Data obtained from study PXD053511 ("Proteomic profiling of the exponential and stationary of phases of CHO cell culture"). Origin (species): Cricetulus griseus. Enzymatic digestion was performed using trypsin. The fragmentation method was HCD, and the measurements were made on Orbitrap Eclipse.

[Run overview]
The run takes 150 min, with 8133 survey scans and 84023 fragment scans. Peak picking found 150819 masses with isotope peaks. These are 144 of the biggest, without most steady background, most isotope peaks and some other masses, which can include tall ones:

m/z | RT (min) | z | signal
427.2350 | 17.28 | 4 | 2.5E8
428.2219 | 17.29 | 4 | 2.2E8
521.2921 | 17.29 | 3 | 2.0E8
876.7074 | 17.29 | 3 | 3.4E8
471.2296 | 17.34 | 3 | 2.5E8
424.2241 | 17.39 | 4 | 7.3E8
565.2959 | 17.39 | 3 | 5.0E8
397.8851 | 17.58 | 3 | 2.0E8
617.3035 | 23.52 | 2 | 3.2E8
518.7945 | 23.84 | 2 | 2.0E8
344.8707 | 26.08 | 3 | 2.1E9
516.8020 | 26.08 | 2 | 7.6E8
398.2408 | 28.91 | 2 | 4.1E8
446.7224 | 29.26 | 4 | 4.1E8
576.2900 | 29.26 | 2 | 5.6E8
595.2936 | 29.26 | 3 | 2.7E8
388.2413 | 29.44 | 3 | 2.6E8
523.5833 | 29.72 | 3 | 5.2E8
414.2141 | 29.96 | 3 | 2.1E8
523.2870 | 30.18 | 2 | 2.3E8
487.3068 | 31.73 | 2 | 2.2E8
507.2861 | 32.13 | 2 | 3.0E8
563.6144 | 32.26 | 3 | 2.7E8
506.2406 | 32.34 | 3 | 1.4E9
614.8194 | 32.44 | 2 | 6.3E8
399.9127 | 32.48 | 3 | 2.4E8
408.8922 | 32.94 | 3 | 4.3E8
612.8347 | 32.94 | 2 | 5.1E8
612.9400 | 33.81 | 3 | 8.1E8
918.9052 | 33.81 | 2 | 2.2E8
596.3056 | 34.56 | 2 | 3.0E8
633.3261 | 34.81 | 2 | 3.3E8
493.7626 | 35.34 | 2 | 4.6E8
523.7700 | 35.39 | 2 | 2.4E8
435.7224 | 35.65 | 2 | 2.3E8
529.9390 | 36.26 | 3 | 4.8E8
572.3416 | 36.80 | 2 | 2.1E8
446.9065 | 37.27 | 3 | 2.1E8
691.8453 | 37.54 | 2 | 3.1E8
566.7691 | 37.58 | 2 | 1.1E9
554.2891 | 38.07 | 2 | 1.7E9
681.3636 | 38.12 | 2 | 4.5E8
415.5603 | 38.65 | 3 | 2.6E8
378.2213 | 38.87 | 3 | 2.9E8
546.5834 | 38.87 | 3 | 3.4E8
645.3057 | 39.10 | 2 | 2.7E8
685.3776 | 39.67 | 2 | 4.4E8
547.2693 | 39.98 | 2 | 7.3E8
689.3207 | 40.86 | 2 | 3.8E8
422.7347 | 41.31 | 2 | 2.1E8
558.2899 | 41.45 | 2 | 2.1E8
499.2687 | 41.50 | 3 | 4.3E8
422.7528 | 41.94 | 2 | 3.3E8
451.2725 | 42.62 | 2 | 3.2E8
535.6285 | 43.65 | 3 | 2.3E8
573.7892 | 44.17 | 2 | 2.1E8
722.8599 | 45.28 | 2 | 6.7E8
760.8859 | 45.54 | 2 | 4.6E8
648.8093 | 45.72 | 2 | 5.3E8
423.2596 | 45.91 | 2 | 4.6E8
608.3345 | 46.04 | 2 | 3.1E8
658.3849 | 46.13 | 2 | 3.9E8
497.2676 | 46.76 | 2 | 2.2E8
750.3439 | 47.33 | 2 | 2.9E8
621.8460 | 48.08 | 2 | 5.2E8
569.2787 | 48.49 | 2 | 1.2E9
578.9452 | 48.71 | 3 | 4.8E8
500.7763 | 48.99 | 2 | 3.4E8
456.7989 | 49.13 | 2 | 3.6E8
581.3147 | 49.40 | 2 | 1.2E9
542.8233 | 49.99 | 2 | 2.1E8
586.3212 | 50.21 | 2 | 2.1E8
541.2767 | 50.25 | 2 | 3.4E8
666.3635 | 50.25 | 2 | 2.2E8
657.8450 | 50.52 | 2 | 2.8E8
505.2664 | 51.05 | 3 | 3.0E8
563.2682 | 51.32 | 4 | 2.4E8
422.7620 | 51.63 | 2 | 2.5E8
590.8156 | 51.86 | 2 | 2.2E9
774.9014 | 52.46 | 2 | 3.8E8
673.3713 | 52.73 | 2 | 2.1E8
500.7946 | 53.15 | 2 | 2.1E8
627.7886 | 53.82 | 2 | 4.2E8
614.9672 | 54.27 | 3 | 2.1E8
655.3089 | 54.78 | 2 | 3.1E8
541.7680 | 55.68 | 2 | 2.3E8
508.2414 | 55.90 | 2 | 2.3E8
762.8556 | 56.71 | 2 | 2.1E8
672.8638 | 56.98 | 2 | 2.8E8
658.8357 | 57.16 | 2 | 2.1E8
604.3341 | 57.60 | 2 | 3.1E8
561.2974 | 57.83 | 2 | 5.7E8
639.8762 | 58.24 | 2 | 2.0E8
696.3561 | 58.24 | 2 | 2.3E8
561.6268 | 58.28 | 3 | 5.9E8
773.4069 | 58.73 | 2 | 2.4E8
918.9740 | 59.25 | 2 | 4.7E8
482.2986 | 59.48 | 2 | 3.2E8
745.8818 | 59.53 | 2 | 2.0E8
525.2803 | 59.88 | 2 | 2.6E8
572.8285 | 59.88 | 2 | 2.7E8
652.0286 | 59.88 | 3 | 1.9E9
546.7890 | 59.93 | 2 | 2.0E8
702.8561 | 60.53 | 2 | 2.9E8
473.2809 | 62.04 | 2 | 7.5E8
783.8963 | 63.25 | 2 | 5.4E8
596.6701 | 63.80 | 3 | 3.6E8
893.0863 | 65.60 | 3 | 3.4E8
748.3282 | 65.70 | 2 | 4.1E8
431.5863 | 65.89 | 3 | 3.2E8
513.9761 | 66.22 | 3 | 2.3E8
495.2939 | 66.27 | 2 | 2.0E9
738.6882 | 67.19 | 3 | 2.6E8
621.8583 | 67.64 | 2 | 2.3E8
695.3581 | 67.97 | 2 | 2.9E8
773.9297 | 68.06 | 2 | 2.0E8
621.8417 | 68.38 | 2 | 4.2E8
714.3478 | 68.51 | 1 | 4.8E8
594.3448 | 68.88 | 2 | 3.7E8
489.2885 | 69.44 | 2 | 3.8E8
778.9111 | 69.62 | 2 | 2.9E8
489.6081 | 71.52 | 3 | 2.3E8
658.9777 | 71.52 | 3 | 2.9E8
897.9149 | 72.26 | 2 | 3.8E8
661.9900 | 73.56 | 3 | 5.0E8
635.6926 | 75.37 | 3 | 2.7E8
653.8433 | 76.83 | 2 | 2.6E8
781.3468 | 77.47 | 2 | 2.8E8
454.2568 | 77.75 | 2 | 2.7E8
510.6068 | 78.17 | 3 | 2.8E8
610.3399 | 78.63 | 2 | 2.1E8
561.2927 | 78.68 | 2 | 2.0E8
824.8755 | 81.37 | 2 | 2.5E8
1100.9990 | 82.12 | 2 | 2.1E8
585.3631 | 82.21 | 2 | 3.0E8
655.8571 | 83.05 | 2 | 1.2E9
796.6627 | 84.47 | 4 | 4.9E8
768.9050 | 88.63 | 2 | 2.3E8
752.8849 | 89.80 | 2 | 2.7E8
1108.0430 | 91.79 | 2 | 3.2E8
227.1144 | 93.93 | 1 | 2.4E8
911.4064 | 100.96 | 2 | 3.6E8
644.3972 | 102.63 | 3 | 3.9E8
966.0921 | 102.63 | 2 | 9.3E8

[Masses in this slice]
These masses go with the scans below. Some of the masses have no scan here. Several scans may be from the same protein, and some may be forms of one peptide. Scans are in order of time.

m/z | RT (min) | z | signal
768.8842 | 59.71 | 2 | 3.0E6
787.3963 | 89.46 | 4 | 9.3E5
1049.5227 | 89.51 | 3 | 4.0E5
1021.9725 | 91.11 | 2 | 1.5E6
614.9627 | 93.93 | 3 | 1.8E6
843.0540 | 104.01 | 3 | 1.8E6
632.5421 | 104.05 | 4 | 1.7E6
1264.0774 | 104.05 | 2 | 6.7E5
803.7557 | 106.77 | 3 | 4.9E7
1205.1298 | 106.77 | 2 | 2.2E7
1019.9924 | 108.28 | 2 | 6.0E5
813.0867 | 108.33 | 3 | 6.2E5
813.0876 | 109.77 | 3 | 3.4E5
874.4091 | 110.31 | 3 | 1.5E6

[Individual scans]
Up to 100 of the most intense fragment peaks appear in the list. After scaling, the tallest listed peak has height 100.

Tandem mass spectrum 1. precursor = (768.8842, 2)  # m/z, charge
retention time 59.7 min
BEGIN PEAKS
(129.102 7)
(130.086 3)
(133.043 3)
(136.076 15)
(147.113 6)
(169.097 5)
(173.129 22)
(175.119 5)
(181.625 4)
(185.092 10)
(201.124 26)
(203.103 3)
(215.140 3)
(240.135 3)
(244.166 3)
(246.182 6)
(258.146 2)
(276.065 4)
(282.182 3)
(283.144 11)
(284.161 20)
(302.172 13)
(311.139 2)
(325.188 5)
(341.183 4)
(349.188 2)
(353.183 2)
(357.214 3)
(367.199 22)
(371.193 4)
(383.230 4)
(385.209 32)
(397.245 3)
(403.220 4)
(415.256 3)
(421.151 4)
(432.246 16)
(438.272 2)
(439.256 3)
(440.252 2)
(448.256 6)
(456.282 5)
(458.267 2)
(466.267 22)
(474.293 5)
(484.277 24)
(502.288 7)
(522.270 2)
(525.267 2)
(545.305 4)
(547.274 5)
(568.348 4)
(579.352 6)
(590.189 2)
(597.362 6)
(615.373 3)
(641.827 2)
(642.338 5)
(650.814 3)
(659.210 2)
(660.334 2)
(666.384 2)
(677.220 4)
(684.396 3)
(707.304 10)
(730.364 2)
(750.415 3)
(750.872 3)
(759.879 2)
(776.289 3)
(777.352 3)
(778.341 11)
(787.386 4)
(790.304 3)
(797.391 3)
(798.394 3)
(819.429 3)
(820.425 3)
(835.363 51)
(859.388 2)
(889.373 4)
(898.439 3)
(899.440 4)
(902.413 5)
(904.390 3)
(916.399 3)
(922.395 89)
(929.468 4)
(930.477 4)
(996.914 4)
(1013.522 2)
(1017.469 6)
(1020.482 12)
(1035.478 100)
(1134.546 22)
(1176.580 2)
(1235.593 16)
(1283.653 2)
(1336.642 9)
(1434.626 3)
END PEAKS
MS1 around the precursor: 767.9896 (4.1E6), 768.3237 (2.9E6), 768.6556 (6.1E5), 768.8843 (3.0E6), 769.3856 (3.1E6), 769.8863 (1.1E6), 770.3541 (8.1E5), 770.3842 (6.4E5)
Peak annotations: y1+ +K at 147.113, y2+ +V at 246.182, y4+ +GE at 432.246, y5+ +D at 547.274, y6+ +C(cam) at 707.304, y7+ +A at 778.341, y8+ +G at 835.363, y9+ +S at 922.395, y10+ +L at 1035.478, y11+ +V at 1134.546, y12+ +T at 1235.593, y13+ +T at 1336.642, b2+ +SL at 201.124, b3+ +T at 302.172, b4+ +T at 403.220, b5+ +V at 502.288, b6+ +L at 615.373, y1-H2O+ at 129.102, y1-NH3+ at 130.086, y3-H2O+ at 357.214, y9-H2O+ at 904.390, y10-H2O+ at 1017.469, b3-H2O+ at 284.161, b4-H2O+ at 385.209, b5-H2O+ at 484.277, b6-H2O+ at 597.362, b7-H2O+ at 684.396, a2+ at 173.129, a5+ at 474.293, precursor-H2O++ at 759.879, internal TT-H2O at 185.092, internal TT at 203.103, internal LT at 215.140, internal LSG-H2O at 240.135, internal LSG at 258.146, internal C(cam)D at 276.065, internal LTTV at 415.256, Imm-C(cam) at 133.043
Peptide: SLTTVLSGAC(cam)DGEVK
Match confidence: 99%
Also possible: none close
From: DDB1- and CUL4-associated factor 13 (Dcaf13, A0A8C2MZ60)

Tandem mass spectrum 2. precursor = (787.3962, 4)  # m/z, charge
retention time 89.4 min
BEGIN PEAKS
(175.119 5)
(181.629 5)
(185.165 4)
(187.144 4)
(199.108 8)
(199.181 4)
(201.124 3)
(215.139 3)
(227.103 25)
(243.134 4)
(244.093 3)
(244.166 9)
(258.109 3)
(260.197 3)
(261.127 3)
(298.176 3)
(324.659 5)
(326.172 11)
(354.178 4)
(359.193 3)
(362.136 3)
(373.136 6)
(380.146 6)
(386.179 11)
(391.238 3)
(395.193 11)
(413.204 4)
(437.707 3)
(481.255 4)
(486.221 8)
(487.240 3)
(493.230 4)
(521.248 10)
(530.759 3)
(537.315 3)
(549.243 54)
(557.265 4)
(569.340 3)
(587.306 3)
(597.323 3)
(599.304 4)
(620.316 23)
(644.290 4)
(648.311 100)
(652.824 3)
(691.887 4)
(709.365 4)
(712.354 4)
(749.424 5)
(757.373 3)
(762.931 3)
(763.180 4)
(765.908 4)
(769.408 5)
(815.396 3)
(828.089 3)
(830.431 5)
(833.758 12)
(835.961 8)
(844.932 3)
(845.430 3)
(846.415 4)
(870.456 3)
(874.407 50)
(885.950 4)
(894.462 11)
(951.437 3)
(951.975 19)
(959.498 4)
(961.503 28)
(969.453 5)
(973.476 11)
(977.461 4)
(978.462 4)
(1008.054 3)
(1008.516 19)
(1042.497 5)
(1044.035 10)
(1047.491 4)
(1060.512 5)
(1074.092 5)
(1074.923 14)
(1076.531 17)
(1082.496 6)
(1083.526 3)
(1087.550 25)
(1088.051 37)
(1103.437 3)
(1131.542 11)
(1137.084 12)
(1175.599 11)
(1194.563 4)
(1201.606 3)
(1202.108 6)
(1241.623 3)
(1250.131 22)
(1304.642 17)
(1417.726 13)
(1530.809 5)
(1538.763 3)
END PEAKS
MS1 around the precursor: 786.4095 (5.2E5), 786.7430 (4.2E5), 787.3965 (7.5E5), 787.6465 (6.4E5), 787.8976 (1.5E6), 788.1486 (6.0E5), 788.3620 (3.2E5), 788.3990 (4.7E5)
Peak annotations: y2+ +LK at 260.197, y3+ +M at 391.238, y6+ +TKE at 749.424, y8+ +PD at 961.503, y8++ at 481.255, y9+ +D at 1076.531, y10+ +V at 1175.599, y11+ +E at 1304.642, y11++ at 652.824, y12+ +I at 1417.726, y12++ at 709.365, y13+ +I at 1530.809, y13++ at 765.908, y14++ +E at 830.431, y15++ +Q at 894.462, y16++ +D at 951.975, y17++ +L at 1008.516, y18++ +A at 1044.035, y19++ +S at 1087.550, y20++ +V at 1137.084, y21++ +E at 1201.606, y22++ +P at 1250.131, y22+++ at 833.758, b3+ +RDN at 386.179, b4+ +Y at 549.243, b5+ +V at 648.311, b5++ at 324.659, b7+ +PE at 874.407, b7++ at 437.707, b8+ +V at 973.476, b8++ at 487.240, b9+ +S at 1060.512, b9++ at 530.759, b10+ +A at 1131.542, y15-NH3++ at 885.950, y22-NH3++ at 1241.623, b9-H2O+ at 1042.497, b10-H2O++ at 557.265, a4+ at 521.248, a5+ at 620.316, a7+ at 846.415, internal PE-CO at 199.108, internal EI-CO at 215.139, internal PE at 227.103, internal EI at 243.134, internal DQ at 244.093, internal QE at 258.109, internal VPE at 326.172, internal TKE at 359.193, internal DQE at 373.136, internal PEVS at 413.204, internal LDQE at 486.221, internal PEVSAL at 597.323, y19++ M+1 at 1088.051, y21++ M+1 at 1202.108
Peptide: RDNYVPEVSALDQEIIEVDPDTKEMLK
Match confidence: 99%
Also possible: none close
From: Small ribosomal subunit protein eS17 (RPS17, P63274)

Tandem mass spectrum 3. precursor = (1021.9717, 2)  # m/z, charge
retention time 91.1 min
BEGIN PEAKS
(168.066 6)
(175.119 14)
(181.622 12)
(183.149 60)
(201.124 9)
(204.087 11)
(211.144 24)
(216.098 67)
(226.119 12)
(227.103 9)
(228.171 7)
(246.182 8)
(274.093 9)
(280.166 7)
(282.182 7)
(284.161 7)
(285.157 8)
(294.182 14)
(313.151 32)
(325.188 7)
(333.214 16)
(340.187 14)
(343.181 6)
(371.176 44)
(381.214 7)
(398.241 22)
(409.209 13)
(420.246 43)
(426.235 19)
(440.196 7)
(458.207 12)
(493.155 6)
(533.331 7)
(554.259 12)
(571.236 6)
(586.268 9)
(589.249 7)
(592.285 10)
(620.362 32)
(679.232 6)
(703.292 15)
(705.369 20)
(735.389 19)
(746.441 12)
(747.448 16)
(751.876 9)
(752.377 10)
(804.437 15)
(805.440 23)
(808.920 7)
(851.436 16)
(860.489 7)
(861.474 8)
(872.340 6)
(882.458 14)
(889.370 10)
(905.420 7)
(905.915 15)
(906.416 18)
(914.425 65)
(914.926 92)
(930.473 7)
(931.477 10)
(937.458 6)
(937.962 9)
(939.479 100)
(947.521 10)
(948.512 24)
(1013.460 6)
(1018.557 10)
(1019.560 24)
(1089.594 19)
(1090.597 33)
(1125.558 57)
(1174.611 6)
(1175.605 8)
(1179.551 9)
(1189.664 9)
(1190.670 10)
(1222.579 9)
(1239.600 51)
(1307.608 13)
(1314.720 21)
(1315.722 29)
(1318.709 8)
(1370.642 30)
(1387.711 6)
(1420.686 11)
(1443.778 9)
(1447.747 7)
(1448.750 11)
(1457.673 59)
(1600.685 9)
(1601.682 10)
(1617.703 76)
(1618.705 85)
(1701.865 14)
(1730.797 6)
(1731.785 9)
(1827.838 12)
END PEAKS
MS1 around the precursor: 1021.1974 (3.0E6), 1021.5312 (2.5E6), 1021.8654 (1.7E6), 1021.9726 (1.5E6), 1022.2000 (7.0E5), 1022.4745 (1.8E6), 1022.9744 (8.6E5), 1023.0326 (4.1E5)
Peak annotations: y2+ +VK at 246.182, y3+ +S at 333.214, y4+ +S at 420.246, y5+ +I at 533.331, y6+ +S at 620.362, y7+ +D at 735.389, y8+ +F at 882.458, y9+ +G at 939.479, y10+ +W at 1125.558, y11+ +N at 1239.600, y12+ +M at 1370.642, y13+ +S at 1457.673, y14+ +C(cam) at 1617.703, y15+ +I at 1730.797, y16+ +P at 1827.838, y16++ at 914.425, b2+ +TN at 216.098, b3+ +P at 313.151, b4+ +I at 426.235, b5+ +C(cam) at 586.268, y2-H2O+ at 228.171, y11-NH3+ at 1222.579, y14-NH3+ at 1600.685, y16-H2O++ at 905.420, y16-NH3++ at 905.915, b4-NH3+ at 409.209, a3+ at 285.157, a4+ at 398.241, precursor-NH3++ at 1013.460, internal PI-CO at 183.149, internal SI at 201.124, internal PI at 211.144, internal NPI at 325.188, internal PIC(cam) at 371.176, internal PIC(cam)S at 458.207, internal C(cam)SMN at 493.155, internal PIC(cam)SM at 589.249, internal PIC(cam)SMN at 703.292, y16-NH3++ M+1 at 906.416, y16++ M+1 at 914.926, y14-NH3+ M+1 at 1601.682, y14+ M+1 at 1618.705
Peptide: TNPIC(cam)SMNWGFDSISSVK
Match confidence: 99%
Also possible: none close
From: DDB1- and CUL4-associated factor 13 (Dcaf13, A0A8C2MZ60)

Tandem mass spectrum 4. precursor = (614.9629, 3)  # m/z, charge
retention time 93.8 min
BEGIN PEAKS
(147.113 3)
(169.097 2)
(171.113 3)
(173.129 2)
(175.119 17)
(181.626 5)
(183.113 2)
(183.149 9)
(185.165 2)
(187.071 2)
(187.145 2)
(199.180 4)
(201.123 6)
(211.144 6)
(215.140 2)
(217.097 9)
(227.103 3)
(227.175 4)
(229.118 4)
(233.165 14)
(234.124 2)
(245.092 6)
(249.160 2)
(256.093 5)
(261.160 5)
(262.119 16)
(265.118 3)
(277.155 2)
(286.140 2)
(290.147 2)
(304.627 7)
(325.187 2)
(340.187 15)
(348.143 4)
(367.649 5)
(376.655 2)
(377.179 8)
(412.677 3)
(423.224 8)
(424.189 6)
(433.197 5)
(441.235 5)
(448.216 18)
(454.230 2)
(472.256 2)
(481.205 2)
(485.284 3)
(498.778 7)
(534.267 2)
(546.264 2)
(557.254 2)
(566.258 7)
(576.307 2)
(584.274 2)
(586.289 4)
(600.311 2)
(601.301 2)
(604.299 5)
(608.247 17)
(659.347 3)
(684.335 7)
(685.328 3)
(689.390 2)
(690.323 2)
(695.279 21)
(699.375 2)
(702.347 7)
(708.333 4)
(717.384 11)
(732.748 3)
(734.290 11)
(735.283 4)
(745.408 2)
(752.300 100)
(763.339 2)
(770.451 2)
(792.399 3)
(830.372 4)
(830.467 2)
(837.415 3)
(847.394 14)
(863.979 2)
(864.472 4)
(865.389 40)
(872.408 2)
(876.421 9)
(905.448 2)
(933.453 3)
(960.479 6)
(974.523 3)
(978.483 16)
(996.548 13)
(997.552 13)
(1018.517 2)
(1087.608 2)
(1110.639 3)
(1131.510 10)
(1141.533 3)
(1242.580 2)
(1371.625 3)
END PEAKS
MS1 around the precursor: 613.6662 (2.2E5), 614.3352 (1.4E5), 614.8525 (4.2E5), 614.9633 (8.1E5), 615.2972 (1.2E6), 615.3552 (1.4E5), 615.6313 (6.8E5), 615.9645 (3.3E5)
Peak annotations: y1+ +R at 175.119, y2+ +D at 290.147, y3+ +S at 377.179, y4+ +A at 448.216, y5+ +C(cam) at 608.247, y5++ at 304.627, y6+ +S at 695.279, y6++ at 348.143, y7+ +G at 752.300, y7++ at 376.655, y8+ +L at 865.389, y8++ at 433.197, y10+ +YL at 1141.533, y11+ +T at 1242.580, y12+ +E at 1371.625, b2+ +FN at 262.119, b4+ +PI at 472.256, b5+ +E at 601.301, b6+ +T at 702.347, y7-H2O+ at 734.290, y7-H2O++ at 367.649, y8-H2O++ at 424.189, b2-NH3+ at 245.092, b5-NH3+ at 584.274, b6-H2O+ at 684.335, b7-H2O+ at 847.394, b8-H2O+ at 960.479, a2+ at 234.124, internal LG at 171.113, internal PI-CO at 183.149, internal LL-CO at 199.180, internal PI at 211.144, internal LL at 227.175, internal YL-CO at 249.160, internal TY at 265.118, internal YL at 277.155, internal NPI at 325.187, internal PIE at 340.187, internal PIET at 441.235, internal NPIE at 454.230, internal PIETY at 604.299, internal PIETYL at 717.384
Peptide: FNPIETYLLGSC(cam)ASDR
Match confidence: 99%
Also possible: none close
From: DDB1- and CUL4-associated factor 13 (Dcaf13, A0A8C2MZ60)

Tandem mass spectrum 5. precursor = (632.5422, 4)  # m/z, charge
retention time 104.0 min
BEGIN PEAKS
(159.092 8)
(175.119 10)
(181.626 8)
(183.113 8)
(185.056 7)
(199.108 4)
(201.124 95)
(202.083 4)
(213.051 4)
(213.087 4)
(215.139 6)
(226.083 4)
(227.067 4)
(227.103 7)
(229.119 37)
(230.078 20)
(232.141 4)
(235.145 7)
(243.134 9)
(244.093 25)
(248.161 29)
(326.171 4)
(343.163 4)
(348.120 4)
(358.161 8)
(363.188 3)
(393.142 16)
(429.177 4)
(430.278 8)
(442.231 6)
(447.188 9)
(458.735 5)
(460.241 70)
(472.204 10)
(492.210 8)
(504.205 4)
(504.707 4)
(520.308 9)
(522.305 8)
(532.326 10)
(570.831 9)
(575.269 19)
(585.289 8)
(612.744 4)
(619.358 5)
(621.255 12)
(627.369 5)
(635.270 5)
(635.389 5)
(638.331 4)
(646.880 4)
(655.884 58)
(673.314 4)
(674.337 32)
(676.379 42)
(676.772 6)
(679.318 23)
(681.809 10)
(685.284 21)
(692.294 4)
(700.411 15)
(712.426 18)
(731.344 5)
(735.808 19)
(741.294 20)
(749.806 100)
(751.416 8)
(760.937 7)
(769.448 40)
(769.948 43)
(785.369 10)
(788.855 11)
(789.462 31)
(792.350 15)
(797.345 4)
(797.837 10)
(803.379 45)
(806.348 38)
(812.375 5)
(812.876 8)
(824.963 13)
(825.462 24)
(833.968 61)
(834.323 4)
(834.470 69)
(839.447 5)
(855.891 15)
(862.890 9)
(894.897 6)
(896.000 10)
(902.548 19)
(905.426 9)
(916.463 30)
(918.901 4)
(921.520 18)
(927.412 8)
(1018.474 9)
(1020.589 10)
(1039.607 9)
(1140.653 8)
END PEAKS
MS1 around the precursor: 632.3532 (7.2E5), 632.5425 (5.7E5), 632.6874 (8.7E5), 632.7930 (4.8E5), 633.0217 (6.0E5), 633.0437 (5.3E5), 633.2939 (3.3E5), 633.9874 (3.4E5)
Peak annotations: y2+ +TK at 248.161, y3+ +D at 363.188, y4+ +P at 460.241, y5+ +D at 575.269, y6+ +V at 674.337, y7+ +E at 803.379, y8+ +I at 916.463, y8++ at 458.735, y14++ at 812.375, y15++ +S at 855.891, y16++ +V at 905.426, y18++ +PE at 1018.474, b2+ +DN at 230.078, b3+ +Y at 393.142, b4+ +V at 492.210, y4-H2O+ at 442.231, y7-H2O+ at 785.369, b2-NH3+ at 213.051, a2+ at 202.083, internal VPE at 326.171, y14++ M+1 at 812.876
Peptide: DNYVPEVSALDQEIIEVDPDTK and a calcium ion in place of two protons (+37.947 Da), position not fixed by the fragments
Match confidence: 90%
Also possible: none close
From: Small ribosomal subunit protein eS17 (RPS17, P63274)

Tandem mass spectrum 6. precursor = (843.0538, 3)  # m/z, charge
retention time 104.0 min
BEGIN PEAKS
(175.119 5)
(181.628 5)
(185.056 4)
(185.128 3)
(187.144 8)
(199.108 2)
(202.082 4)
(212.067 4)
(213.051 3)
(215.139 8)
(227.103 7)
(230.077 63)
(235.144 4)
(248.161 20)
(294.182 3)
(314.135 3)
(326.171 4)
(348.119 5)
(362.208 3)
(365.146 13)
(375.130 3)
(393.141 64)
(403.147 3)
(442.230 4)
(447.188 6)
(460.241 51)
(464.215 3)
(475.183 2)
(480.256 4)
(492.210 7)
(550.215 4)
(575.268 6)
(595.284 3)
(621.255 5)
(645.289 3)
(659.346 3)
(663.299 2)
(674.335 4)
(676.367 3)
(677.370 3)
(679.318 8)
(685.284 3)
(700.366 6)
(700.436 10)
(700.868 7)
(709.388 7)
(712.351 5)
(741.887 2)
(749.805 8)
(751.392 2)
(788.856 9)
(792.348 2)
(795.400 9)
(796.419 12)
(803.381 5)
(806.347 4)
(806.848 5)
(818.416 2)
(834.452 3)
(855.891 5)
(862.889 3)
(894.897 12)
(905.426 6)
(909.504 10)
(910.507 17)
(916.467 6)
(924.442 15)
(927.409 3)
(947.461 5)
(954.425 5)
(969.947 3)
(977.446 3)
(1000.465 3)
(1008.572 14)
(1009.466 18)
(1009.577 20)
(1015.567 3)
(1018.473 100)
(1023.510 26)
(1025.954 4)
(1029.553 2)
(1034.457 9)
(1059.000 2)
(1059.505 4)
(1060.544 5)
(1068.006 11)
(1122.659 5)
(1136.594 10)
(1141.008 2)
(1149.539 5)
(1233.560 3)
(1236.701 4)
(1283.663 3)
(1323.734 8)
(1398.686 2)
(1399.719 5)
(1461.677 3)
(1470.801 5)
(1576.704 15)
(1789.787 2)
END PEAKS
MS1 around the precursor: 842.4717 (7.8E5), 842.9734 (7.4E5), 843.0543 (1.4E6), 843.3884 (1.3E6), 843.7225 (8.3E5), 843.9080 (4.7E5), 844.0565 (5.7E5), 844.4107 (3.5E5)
Same neutral mass as scan 5, at another charge and at about the same time. The peaks in common include that scan's y4+, y5+, y6+, y7+, y8+, y15++, y16++ and y18++.
Peak annotations: y2+ +TK at 248.161, y4+ +PD at 460.241, y5+ +D at 575.268, y6+ +V at 674.335, y7+ +E at 803.381, y8+ +I at 916.467, y9+ +I at 1029.553, y15++ at 855.891, y16++ +V at 905.426, y17++ +E at 969.947, y18++ +P at 1018.473, y19++ +V at 1068.006, y20++ +Y at 1149.539, b2+ +DN at 230.077, b3+ +Y at 393.141, b4+ +V at 492.210, y4-H2O+ at 442.230, y18-H2O++ at 1009.466, y19-H2O++ at 1059.000, b2-H2O+ at 212.067, b2-NH3+ at 213.051, b3-H2O+ at 375.130, b4-NH3+ at 475.183, a2+ at 202.082, a3+ at 365.146, a4+ at 464.215, internal AL at 185.128, internal PE-CO at 199.108, internal PE at 227.103, internal PDT at 314.135, internal VPE at 326.171, y19-H2O++ M+1 at 1059.505
Peptide: DNYVPEVSALDQEIIEVDPDTK and a calcium ion in place of two protons (+37.947 Da), position not fixed by the fragments
Match confidence: 90%
Also possible: none close
From: Small ribosomal subunit protein eS17 (RPS17, P63274)

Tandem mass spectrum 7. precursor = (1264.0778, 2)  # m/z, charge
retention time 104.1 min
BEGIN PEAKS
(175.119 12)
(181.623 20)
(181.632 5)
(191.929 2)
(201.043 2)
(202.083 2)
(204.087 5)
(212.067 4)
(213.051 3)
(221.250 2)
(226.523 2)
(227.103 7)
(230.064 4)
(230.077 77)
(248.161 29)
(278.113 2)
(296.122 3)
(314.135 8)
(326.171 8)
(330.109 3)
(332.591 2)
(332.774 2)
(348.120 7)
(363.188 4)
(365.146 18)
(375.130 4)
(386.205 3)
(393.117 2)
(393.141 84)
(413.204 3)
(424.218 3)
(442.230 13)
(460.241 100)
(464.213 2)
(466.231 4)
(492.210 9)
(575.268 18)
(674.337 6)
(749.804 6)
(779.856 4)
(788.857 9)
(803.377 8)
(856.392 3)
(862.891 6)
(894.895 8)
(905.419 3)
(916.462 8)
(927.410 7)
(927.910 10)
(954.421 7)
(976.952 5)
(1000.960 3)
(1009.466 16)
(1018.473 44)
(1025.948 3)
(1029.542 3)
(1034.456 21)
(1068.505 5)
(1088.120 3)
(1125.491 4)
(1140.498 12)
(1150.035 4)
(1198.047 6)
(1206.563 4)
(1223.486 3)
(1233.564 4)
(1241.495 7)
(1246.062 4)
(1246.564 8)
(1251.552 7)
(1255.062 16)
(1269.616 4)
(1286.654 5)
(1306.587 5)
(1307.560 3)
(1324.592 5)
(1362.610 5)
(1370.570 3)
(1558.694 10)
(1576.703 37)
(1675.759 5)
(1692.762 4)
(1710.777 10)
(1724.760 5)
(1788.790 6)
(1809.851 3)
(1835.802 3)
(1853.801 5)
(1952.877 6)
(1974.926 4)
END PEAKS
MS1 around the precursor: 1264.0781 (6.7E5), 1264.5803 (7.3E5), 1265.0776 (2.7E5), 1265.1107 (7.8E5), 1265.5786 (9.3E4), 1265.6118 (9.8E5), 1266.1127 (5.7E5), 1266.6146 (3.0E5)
The same neutral mass as scan 5, in a different charge state and at about the same time. Shared peaks include scan 5's y3+, y4+, y5+, y6+, y7+, y8+, y16++ and y18++.
Peak annotations: y2+ +TK at 248.161, y3+ +D at 363.188, y4+ +P at 460.241, y5+ +D at 575.268, y6+ +V at 674.337, y7+ +E at 803.377, y8+ +I at 916.462, y9+ +I at 1029.542, y11+ +QE at 1286.654, y15+ at 1710.777, y16+ +V at 1809.851, y16++ at 905.419, y18++ +PE at 1018.473, y21++ +NYV at 1206.563, b2+ +DN at 230.077, b3+ +Y at 393.141, b4+ +V at 492.210, b11+ at 1241.495, b15+ at 1724.760, b16+ +E at 1853.801, b17+ +V at 1952.877, y4-H2O+ at 442.230, y11-NH3+ at 1269.616, y15-H2O+ at 1692.762, y18-H2O++ at 1009.466, y21-NH3++ at 1198.047, b2-H2O+ at 212.067, b2-NH3+ at 213.051, b3-H2O+ at 375.130, b11-H2O+ at 1223.486, b16-H2O+ at 1835.802, a2+ at 202.083, a3+ at 365.146, a4+ at 464.213, precursor-H2O++ at 1255.062, internal PE at 227.103, internal NY at 278.113, internal PDT-H2O at 296.122, internal PDT at 314.135, internal VPE at 326.171, internal PEVS at 413.204
Peptide: DNYVPEVSALDQEIIEVDPDTK + a calcium ion in place of two protons (+37.947 Da) (site open)
Match confidence: 90%
Also possible: none close
From: Small ribosomal subunit protein eS17 (RPS17, P63274)

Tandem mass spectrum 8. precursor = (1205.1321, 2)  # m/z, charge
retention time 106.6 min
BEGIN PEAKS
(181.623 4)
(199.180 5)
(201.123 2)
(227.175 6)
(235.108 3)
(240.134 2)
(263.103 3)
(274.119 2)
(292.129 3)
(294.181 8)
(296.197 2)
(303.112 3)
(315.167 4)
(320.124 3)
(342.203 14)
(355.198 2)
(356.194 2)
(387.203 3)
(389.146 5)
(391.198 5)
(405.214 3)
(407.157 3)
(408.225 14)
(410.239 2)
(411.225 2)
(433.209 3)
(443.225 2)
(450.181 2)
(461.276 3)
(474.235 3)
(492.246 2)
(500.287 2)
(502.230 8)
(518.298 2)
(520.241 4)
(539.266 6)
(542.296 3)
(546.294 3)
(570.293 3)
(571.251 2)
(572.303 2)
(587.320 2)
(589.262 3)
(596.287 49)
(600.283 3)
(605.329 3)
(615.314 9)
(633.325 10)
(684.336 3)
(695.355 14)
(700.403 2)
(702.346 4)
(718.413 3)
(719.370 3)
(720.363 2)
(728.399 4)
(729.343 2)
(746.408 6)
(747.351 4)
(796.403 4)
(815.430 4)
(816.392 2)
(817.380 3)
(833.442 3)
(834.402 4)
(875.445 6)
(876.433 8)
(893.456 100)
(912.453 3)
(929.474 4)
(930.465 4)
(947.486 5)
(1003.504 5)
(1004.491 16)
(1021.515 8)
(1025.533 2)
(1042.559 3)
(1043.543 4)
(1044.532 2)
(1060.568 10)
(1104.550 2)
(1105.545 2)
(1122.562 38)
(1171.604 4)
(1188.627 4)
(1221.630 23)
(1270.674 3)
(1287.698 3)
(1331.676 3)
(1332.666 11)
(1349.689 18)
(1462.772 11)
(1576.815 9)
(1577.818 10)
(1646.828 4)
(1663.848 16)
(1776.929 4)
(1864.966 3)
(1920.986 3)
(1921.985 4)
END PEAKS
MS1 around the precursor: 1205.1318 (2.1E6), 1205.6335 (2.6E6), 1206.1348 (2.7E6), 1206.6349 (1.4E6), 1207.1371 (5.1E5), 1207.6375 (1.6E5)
Peak annotations: y2+ +FK at 294.181, y3+ +N at 408.225, y4+ +M at 539.266, y5+ +G at 596.287, y6+ +V at 695.355, y7+ +T at 796.403, y8+ +P at 893.456, y9+ +Q at 1021.515, y10+ +T at 1122.562, y11+ +V at 1221.630, y12+ +Q at 1349.689, y13+ +L at 1462.772, y14+ +N at 1576.815, y15+ +S at 1663.848, y16+ +L at 1776.929, y18+ +GS at 1920.986, b2+ +LL at 227.175, b3+ +D at 342.203, b5+ +FG at 546.294, b6+ +S at 633.325, b7+ +L at 746.408, b8+ +S at 833.442, b9+ +N at 947.486, b10+ +L at 1060.568, b11+ +Q at 1188.627, b12+ +V at 1287.698, y3-NH3+ at 391.198, y8-H2O+ at 875.445, y8-NH3+ at 876.433, y9-H2O+ at 1003.504, y9-NH3+ at 1004.491, y10-H2O+ at 1104.550, y10-NH3+ at 1105.545, y12-H2O+ at 1331.676, y12-NH3+ at 1332.666, y15-NH3+ at 1646.828, y19-H2O++ at 1025.533, b6-H2O+ at 615.314, b7-H2O+ at 728.399, b8-H2O+ at 815.430, b9-H2O+ at 929.474, b9-NH3+ at 930.465, b10-H2O+ at 1042.559, b10-NH3+ at 1043.543, b11-NH3+ at 1171.604, b12-NH3+ at 1270.674, a2+ at 199.180, a5+ at 518.298, a6+ at 605.329, a7+ at 718.413, internal SL at 201.123, internal DF-CO at 235.108, internal DF at 263.103, internal FGS-H2O at 274.119, internal FGS at 292.129, internal GMN at 303.112, internal LSN at 315.167, internal DFG at 320.124, internal PTVG at 355.198, internal NLQ at 356.194, internal FGSL at 405.214, internal DFGS at 407.157, internal LDFG at 433.209, internal SNLQ at 443.225, internal GMNF at 450.181, internal PTVGMN at 600.283, y14+ M+1 at 1577.818, y18+ M+1 at 1921.985
Peptide: LLDFGSLSNLQVTQPTVGMNFK
Match confidence: 99%
Also possible: none close
From: Small ribosomal subunit protein eS17 (RPS17, P63274)

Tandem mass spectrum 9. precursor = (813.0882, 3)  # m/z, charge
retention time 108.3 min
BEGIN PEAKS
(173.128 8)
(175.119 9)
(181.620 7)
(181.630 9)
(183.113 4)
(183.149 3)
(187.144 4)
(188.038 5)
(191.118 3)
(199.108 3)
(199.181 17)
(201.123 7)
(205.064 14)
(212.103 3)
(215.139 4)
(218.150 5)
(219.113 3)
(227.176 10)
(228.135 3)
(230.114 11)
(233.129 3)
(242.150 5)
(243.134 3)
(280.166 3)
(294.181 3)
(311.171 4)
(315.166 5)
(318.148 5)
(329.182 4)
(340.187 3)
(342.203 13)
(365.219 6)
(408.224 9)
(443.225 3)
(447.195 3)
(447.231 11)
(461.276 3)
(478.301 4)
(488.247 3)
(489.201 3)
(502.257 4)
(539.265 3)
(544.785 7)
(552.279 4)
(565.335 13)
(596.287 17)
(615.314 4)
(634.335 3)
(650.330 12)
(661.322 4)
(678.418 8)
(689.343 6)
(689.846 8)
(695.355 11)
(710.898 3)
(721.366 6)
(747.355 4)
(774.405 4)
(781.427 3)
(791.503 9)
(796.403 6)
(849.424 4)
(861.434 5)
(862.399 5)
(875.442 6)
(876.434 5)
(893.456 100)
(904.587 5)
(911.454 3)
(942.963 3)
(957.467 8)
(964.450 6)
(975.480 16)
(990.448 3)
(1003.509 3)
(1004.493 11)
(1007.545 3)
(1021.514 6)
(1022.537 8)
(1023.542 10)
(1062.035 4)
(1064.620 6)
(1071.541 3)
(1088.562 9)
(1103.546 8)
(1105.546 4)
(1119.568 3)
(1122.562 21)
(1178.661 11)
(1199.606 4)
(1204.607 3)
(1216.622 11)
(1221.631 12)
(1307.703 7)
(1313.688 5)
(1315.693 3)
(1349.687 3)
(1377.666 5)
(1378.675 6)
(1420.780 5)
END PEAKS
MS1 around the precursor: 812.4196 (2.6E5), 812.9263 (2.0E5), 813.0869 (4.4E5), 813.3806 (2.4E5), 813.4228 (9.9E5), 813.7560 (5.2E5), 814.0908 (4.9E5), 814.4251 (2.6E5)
Compared with scan 8, the neutral mass is about 27.99 Da heavier. The peaks in common include that scan's y5+, y6+, y7+, y8+, y9+, y10+, y11+ and y12+. Shifted by that mass: that scan's b6+ to 661.322, b7+ to 774.405, b8+ to 861.434, b9+ to 975.480, b10+ to 1088.562.
Peak annotations: y2+ +FK at 294.181, y3+ +N at 408.224, y4+ +M at 539.265, y5+ +G at 596.287, y6+ +V at 695.355, y7+ +T at 796.403, y8+ +P at 893.456, y8++ at 447.231, y9+ +Q at 1021.514, y10+ +T at 1122.562, y11+ +V at 1221.631, y12+ +Q at 1349.687, b2+ +LL at 227.176, b3+ +D at 342.203, b6+ +FGS(fo) at 661.322, b7+ +L at 774.405, b8+ +S at 861.434, b9+ +N at 975.480, b10+ +L at 1088.562, b11+ +Q at 1216.622, b12+ +V at 1315.693, y8-H2O+ at 875.442, y8-NH3+ at 876.434, y9-H2O+ at 1003.509, y9-NH3+ at 1004.493, y9-H2O++ at 502.257, y11-NH3+ at 1204.607, b9-H2O+ at 957.467, b10-NH3+ at 1071.541, b11-NH3+ at 1199.606, a2+ at 199.181, internal LS-CO at 173.128, internal LS-H2O at 183.113, internal PT at 199.108, internal LS at 201.123, internal TQ-H2O at 212.103, internal NL at 228.135, internal TQ at 230.114, internal LQ at 242.150, internal QVT-H2O at 311.171, internal LSN at 315.166, internal QVT at 329.182, internal SNLQ at 443.225
Peptide: LLDFGS(fo)LSNLQVTQPTVGMNFK
Match confidence: 75%
Also possible: LLDFGSLS(fo)NLQVTQPTVGMNFK (5%)
The fragments leave the site open.
From: Small ribosomal subunit protein eS17 (RPS17, P63274)

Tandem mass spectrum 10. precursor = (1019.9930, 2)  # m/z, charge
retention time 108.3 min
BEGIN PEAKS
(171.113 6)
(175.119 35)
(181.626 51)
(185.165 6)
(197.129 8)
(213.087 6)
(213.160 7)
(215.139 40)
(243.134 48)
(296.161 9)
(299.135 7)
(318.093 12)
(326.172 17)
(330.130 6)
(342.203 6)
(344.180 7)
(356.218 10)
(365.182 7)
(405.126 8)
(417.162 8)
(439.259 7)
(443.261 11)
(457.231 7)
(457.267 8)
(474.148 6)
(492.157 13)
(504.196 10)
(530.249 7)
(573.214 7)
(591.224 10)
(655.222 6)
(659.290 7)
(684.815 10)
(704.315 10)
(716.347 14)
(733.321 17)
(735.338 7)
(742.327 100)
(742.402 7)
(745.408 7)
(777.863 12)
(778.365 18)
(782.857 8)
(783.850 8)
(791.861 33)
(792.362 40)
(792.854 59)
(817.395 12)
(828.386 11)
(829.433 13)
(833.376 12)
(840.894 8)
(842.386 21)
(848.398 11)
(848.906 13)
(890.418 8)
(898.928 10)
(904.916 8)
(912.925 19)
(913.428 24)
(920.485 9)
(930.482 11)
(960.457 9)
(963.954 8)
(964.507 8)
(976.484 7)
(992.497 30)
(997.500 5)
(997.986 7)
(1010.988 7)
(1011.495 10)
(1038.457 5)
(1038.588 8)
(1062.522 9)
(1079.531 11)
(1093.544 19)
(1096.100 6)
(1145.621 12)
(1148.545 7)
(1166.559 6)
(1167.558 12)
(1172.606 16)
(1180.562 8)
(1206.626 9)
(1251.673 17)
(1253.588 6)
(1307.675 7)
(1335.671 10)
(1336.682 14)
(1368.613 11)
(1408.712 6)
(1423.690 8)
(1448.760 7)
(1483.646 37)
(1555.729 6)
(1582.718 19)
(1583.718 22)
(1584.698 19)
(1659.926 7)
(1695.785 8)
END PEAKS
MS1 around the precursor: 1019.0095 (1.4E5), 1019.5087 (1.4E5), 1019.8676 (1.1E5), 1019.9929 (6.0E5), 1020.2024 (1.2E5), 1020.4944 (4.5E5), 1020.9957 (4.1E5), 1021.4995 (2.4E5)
Peak annotations: y9+ at 1093.544, y13+ at 1483.646, y13++ at 742.327, y14+ +V at 1582.718, y14++ at 791.861, y15++ +T at 842.386, y16++ +I at 898.928, b2+ +IE at 243.134, b3+ +I at 356.218, b4+ +T at 457.267, y13-H2O++ at 733.321, y14-H2O++ at 782.857, y15-H2O++ at 833.376, y16-NH3++ at 890.418, b4-H2O+ at 439.259, a2+ at 215.139, precursor-H2O++ at 1010.988, internal EIT-H2O at 326.172, internal EIT at 344.180, y14++ M+1 at 792.362, precursor-H2O++ M+1 at 1011.495, y14+ M+1 at 1583.718
Peptide: IEITVGSDMTNQM(ox)QQLSK
Match confidence: 40%
Also possible: none close
From: Alpha-aminoadipic semialdehyde synthase, mitochondrial (Aass, A0A8C2M6Z6), if the peptide is right

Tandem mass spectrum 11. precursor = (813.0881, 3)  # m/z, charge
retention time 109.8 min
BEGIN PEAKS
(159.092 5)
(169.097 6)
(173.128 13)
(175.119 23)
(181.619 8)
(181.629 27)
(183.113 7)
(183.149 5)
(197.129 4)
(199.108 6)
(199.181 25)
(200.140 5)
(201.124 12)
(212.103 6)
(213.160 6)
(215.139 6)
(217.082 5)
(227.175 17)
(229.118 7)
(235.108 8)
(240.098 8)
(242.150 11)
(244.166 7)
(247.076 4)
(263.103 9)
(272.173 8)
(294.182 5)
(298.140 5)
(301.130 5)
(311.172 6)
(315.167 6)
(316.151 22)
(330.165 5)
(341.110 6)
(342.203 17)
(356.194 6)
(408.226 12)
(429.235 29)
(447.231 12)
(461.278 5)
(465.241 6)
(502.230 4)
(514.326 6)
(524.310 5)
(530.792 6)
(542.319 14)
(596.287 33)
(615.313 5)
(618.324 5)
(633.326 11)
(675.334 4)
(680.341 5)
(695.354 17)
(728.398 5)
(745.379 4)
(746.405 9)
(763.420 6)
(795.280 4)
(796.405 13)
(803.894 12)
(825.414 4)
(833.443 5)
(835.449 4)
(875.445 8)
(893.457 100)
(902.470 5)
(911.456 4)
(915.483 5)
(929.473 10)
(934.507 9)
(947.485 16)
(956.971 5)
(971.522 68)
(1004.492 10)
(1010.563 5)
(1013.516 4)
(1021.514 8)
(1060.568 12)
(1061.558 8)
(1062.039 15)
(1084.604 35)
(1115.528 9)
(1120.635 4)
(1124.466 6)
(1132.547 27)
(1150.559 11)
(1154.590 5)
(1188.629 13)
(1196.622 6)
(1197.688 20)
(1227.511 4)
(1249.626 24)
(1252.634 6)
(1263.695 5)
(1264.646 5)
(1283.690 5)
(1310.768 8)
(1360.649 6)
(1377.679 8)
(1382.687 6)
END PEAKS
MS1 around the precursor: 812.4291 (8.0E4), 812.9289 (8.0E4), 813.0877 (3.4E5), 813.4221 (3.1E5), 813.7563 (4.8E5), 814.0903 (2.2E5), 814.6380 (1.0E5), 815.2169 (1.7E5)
Compared with scan 8, the neutral mass is about 27.99 Da heavier. Shared peaks include scan 8's b11+, y2+, y3+, y5+, y6+, y7+, y8+ and y9+. Shifted by that mass: that scan's y10+ to 1150.559, y11+ to 1249.626, y12+ to 1377.679.
Peak annotations: y2+ +FK at 294.182, y3+ +N at 408.226, y5+ +GM at 596.287, y6+ +V at 695.354, y7+ +T at 796.405, y8+ +P at 893.457, y8++ at 447.231, y9+ +Q at 1021.514, y10+ +T(fo) at 1150.559, y11+ +V at 1249.626, y12+ +Q at 1377.679, b2+ +LL at 227.175, b3+ +D at 342.203, b6+ +FGS at 633.326, b7+ +L at 746.405, b8+ +S at 833.443, b9+ +N at 947.485, b10+ +L at 1060.568, b11+ +Q at 1188.629, y8-H2O+ at 875.445, y9-NH3+ at 1004.492, y10-H2O+ at 1132.547, y12-NH3+ at 1360.649, y12-H2O++ at 680.341, b6-H2O+ at 615.313, b7-H2O+ at 728.398, b9-H2O+ at 929.473, a2+ at 199.181, internal SL-CO at 173.128, internal SL-H2O at 183.113, internal PT at 199.108, internal SL at 201.124, internal LD at 229.118, internal DF-CO at 235.108, internal LQ at 242.150, internal DF at 263.103, internal LSN at 315.167, internal NLQ at 356.194
Peptide: LLDFGSLSNLQVT(fo)QPTVGMNFK
Match confidence: 90%
Also possible: none close
From: Small ribosomal subunit protein eS17 (RPS17, P63274)

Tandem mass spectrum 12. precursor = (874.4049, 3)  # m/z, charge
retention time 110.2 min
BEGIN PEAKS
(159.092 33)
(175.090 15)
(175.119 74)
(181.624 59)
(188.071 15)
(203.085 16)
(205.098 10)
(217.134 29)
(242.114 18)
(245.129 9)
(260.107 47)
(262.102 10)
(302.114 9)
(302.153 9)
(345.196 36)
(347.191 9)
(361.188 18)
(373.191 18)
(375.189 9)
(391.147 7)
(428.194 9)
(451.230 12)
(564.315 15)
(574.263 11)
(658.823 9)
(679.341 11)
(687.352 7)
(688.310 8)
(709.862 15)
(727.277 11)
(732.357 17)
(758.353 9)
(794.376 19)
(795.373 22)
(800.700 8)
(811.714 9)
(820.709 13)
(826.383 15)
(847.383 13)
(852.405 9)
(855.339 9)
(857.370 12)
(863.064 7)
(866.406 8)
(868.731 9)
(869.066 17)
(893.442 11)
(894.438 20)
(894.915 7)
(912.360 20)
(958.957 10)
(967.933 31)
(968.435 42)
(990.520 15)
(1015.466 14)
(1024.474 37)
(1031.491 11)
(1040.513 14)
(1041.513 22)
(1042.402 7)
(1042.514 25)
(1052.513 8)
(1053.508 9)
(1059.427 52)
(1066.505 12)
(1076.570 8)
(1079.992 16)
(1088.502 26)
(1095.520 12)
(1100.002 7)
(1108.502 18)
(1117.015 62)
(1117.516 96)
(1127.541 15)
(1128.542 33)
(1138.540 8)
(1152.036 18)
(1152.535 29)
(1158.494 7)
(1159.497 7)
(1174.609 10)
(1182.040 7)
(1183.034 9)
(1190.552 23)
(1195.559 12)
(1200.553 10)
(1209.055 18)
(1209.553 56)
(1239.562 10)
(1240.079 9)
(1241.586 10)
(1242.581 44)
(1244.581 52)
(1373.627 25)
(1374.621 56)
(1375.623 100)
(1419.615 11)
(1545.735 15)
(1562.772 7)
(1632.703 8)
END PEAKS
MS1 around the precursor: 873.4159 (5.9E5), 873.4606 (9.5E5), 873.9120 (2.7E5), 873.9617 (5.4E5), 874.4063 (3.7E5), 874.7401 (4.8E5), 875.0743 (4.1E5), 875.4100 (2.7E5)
Peak annotations: none made
Peptide: no peptide assigned

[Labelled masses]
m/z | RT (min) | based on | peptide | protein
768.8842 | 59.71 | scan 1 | SLTTVLSGAC(cam)DGEVK | Dcaf13
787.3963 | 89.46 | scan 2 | RDNYVPEVSALDQEIIEVDPDTKEMLK | RPS17
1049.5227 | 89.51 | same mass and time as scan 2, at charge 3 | RDNYVPEVSALDQEIIEVDPDTKEMLK | RPS17
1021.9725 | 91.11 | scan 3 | TNPIC(cam)SMNWGFDSISSVK | Dcaf13
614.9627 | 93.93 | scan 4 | FNPIETYLLGSC(cam)ASDR | Dcaf13
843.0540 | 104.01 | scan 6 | DNYVPEVSALDQEIIEVDPDTK with a calcium ion in place of two protons (+37.947 Da) (unlocalised) | RPS17
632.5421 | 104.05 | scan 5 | DNYVPEVSALDQEIIEVDPDTK, carrying a calcium ion in place of two protons (+37.947 Da) at an undetermined site | RPS17
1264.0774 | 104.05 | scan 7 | DNYVPEVSALDQEIIEVDPDTK + a calcium ion in place of two protons (+37.947 Da) (site open) | RPS17
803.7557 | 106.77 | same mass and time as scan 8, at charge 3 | LLDFGSLSNLQVTQPTVGMNFK | RPS17
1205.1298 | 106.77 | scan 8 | LLDFGSLSNLQVTQPTVGMNFK | RPS17
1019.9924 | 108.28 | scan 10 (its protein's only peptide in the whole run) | IEITVGSDMTNQM(ox)QQLSK (only a guess) | Aass, if the peptide is right (rests on one peptide)
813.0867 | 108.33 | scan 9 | LLDFGS(fo)LSNLQVTQPTVGMNFK (site uncertain) | RPS17
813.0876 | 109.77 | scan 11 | LLDFGSLSNLQVT(fo)QPTVGMNFK | RPS17
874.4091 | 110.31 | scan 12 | unassigned | -

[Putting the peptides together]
- Scans 1, 3 and 4: 3 peptides of DDB1- and CUL4-associated factor 13 (Dcaf13, A0A8C2MZ60). These scans cover residues 78-92 and 186-219 of its 445 residues.
- Scans 2, 5, 6, 7, 8, 9 and 11: 3 peptides of Small ribosomal subunit protein eS17 (RPS17, P63274). These scans cover residues 81-129 of its 135 residues.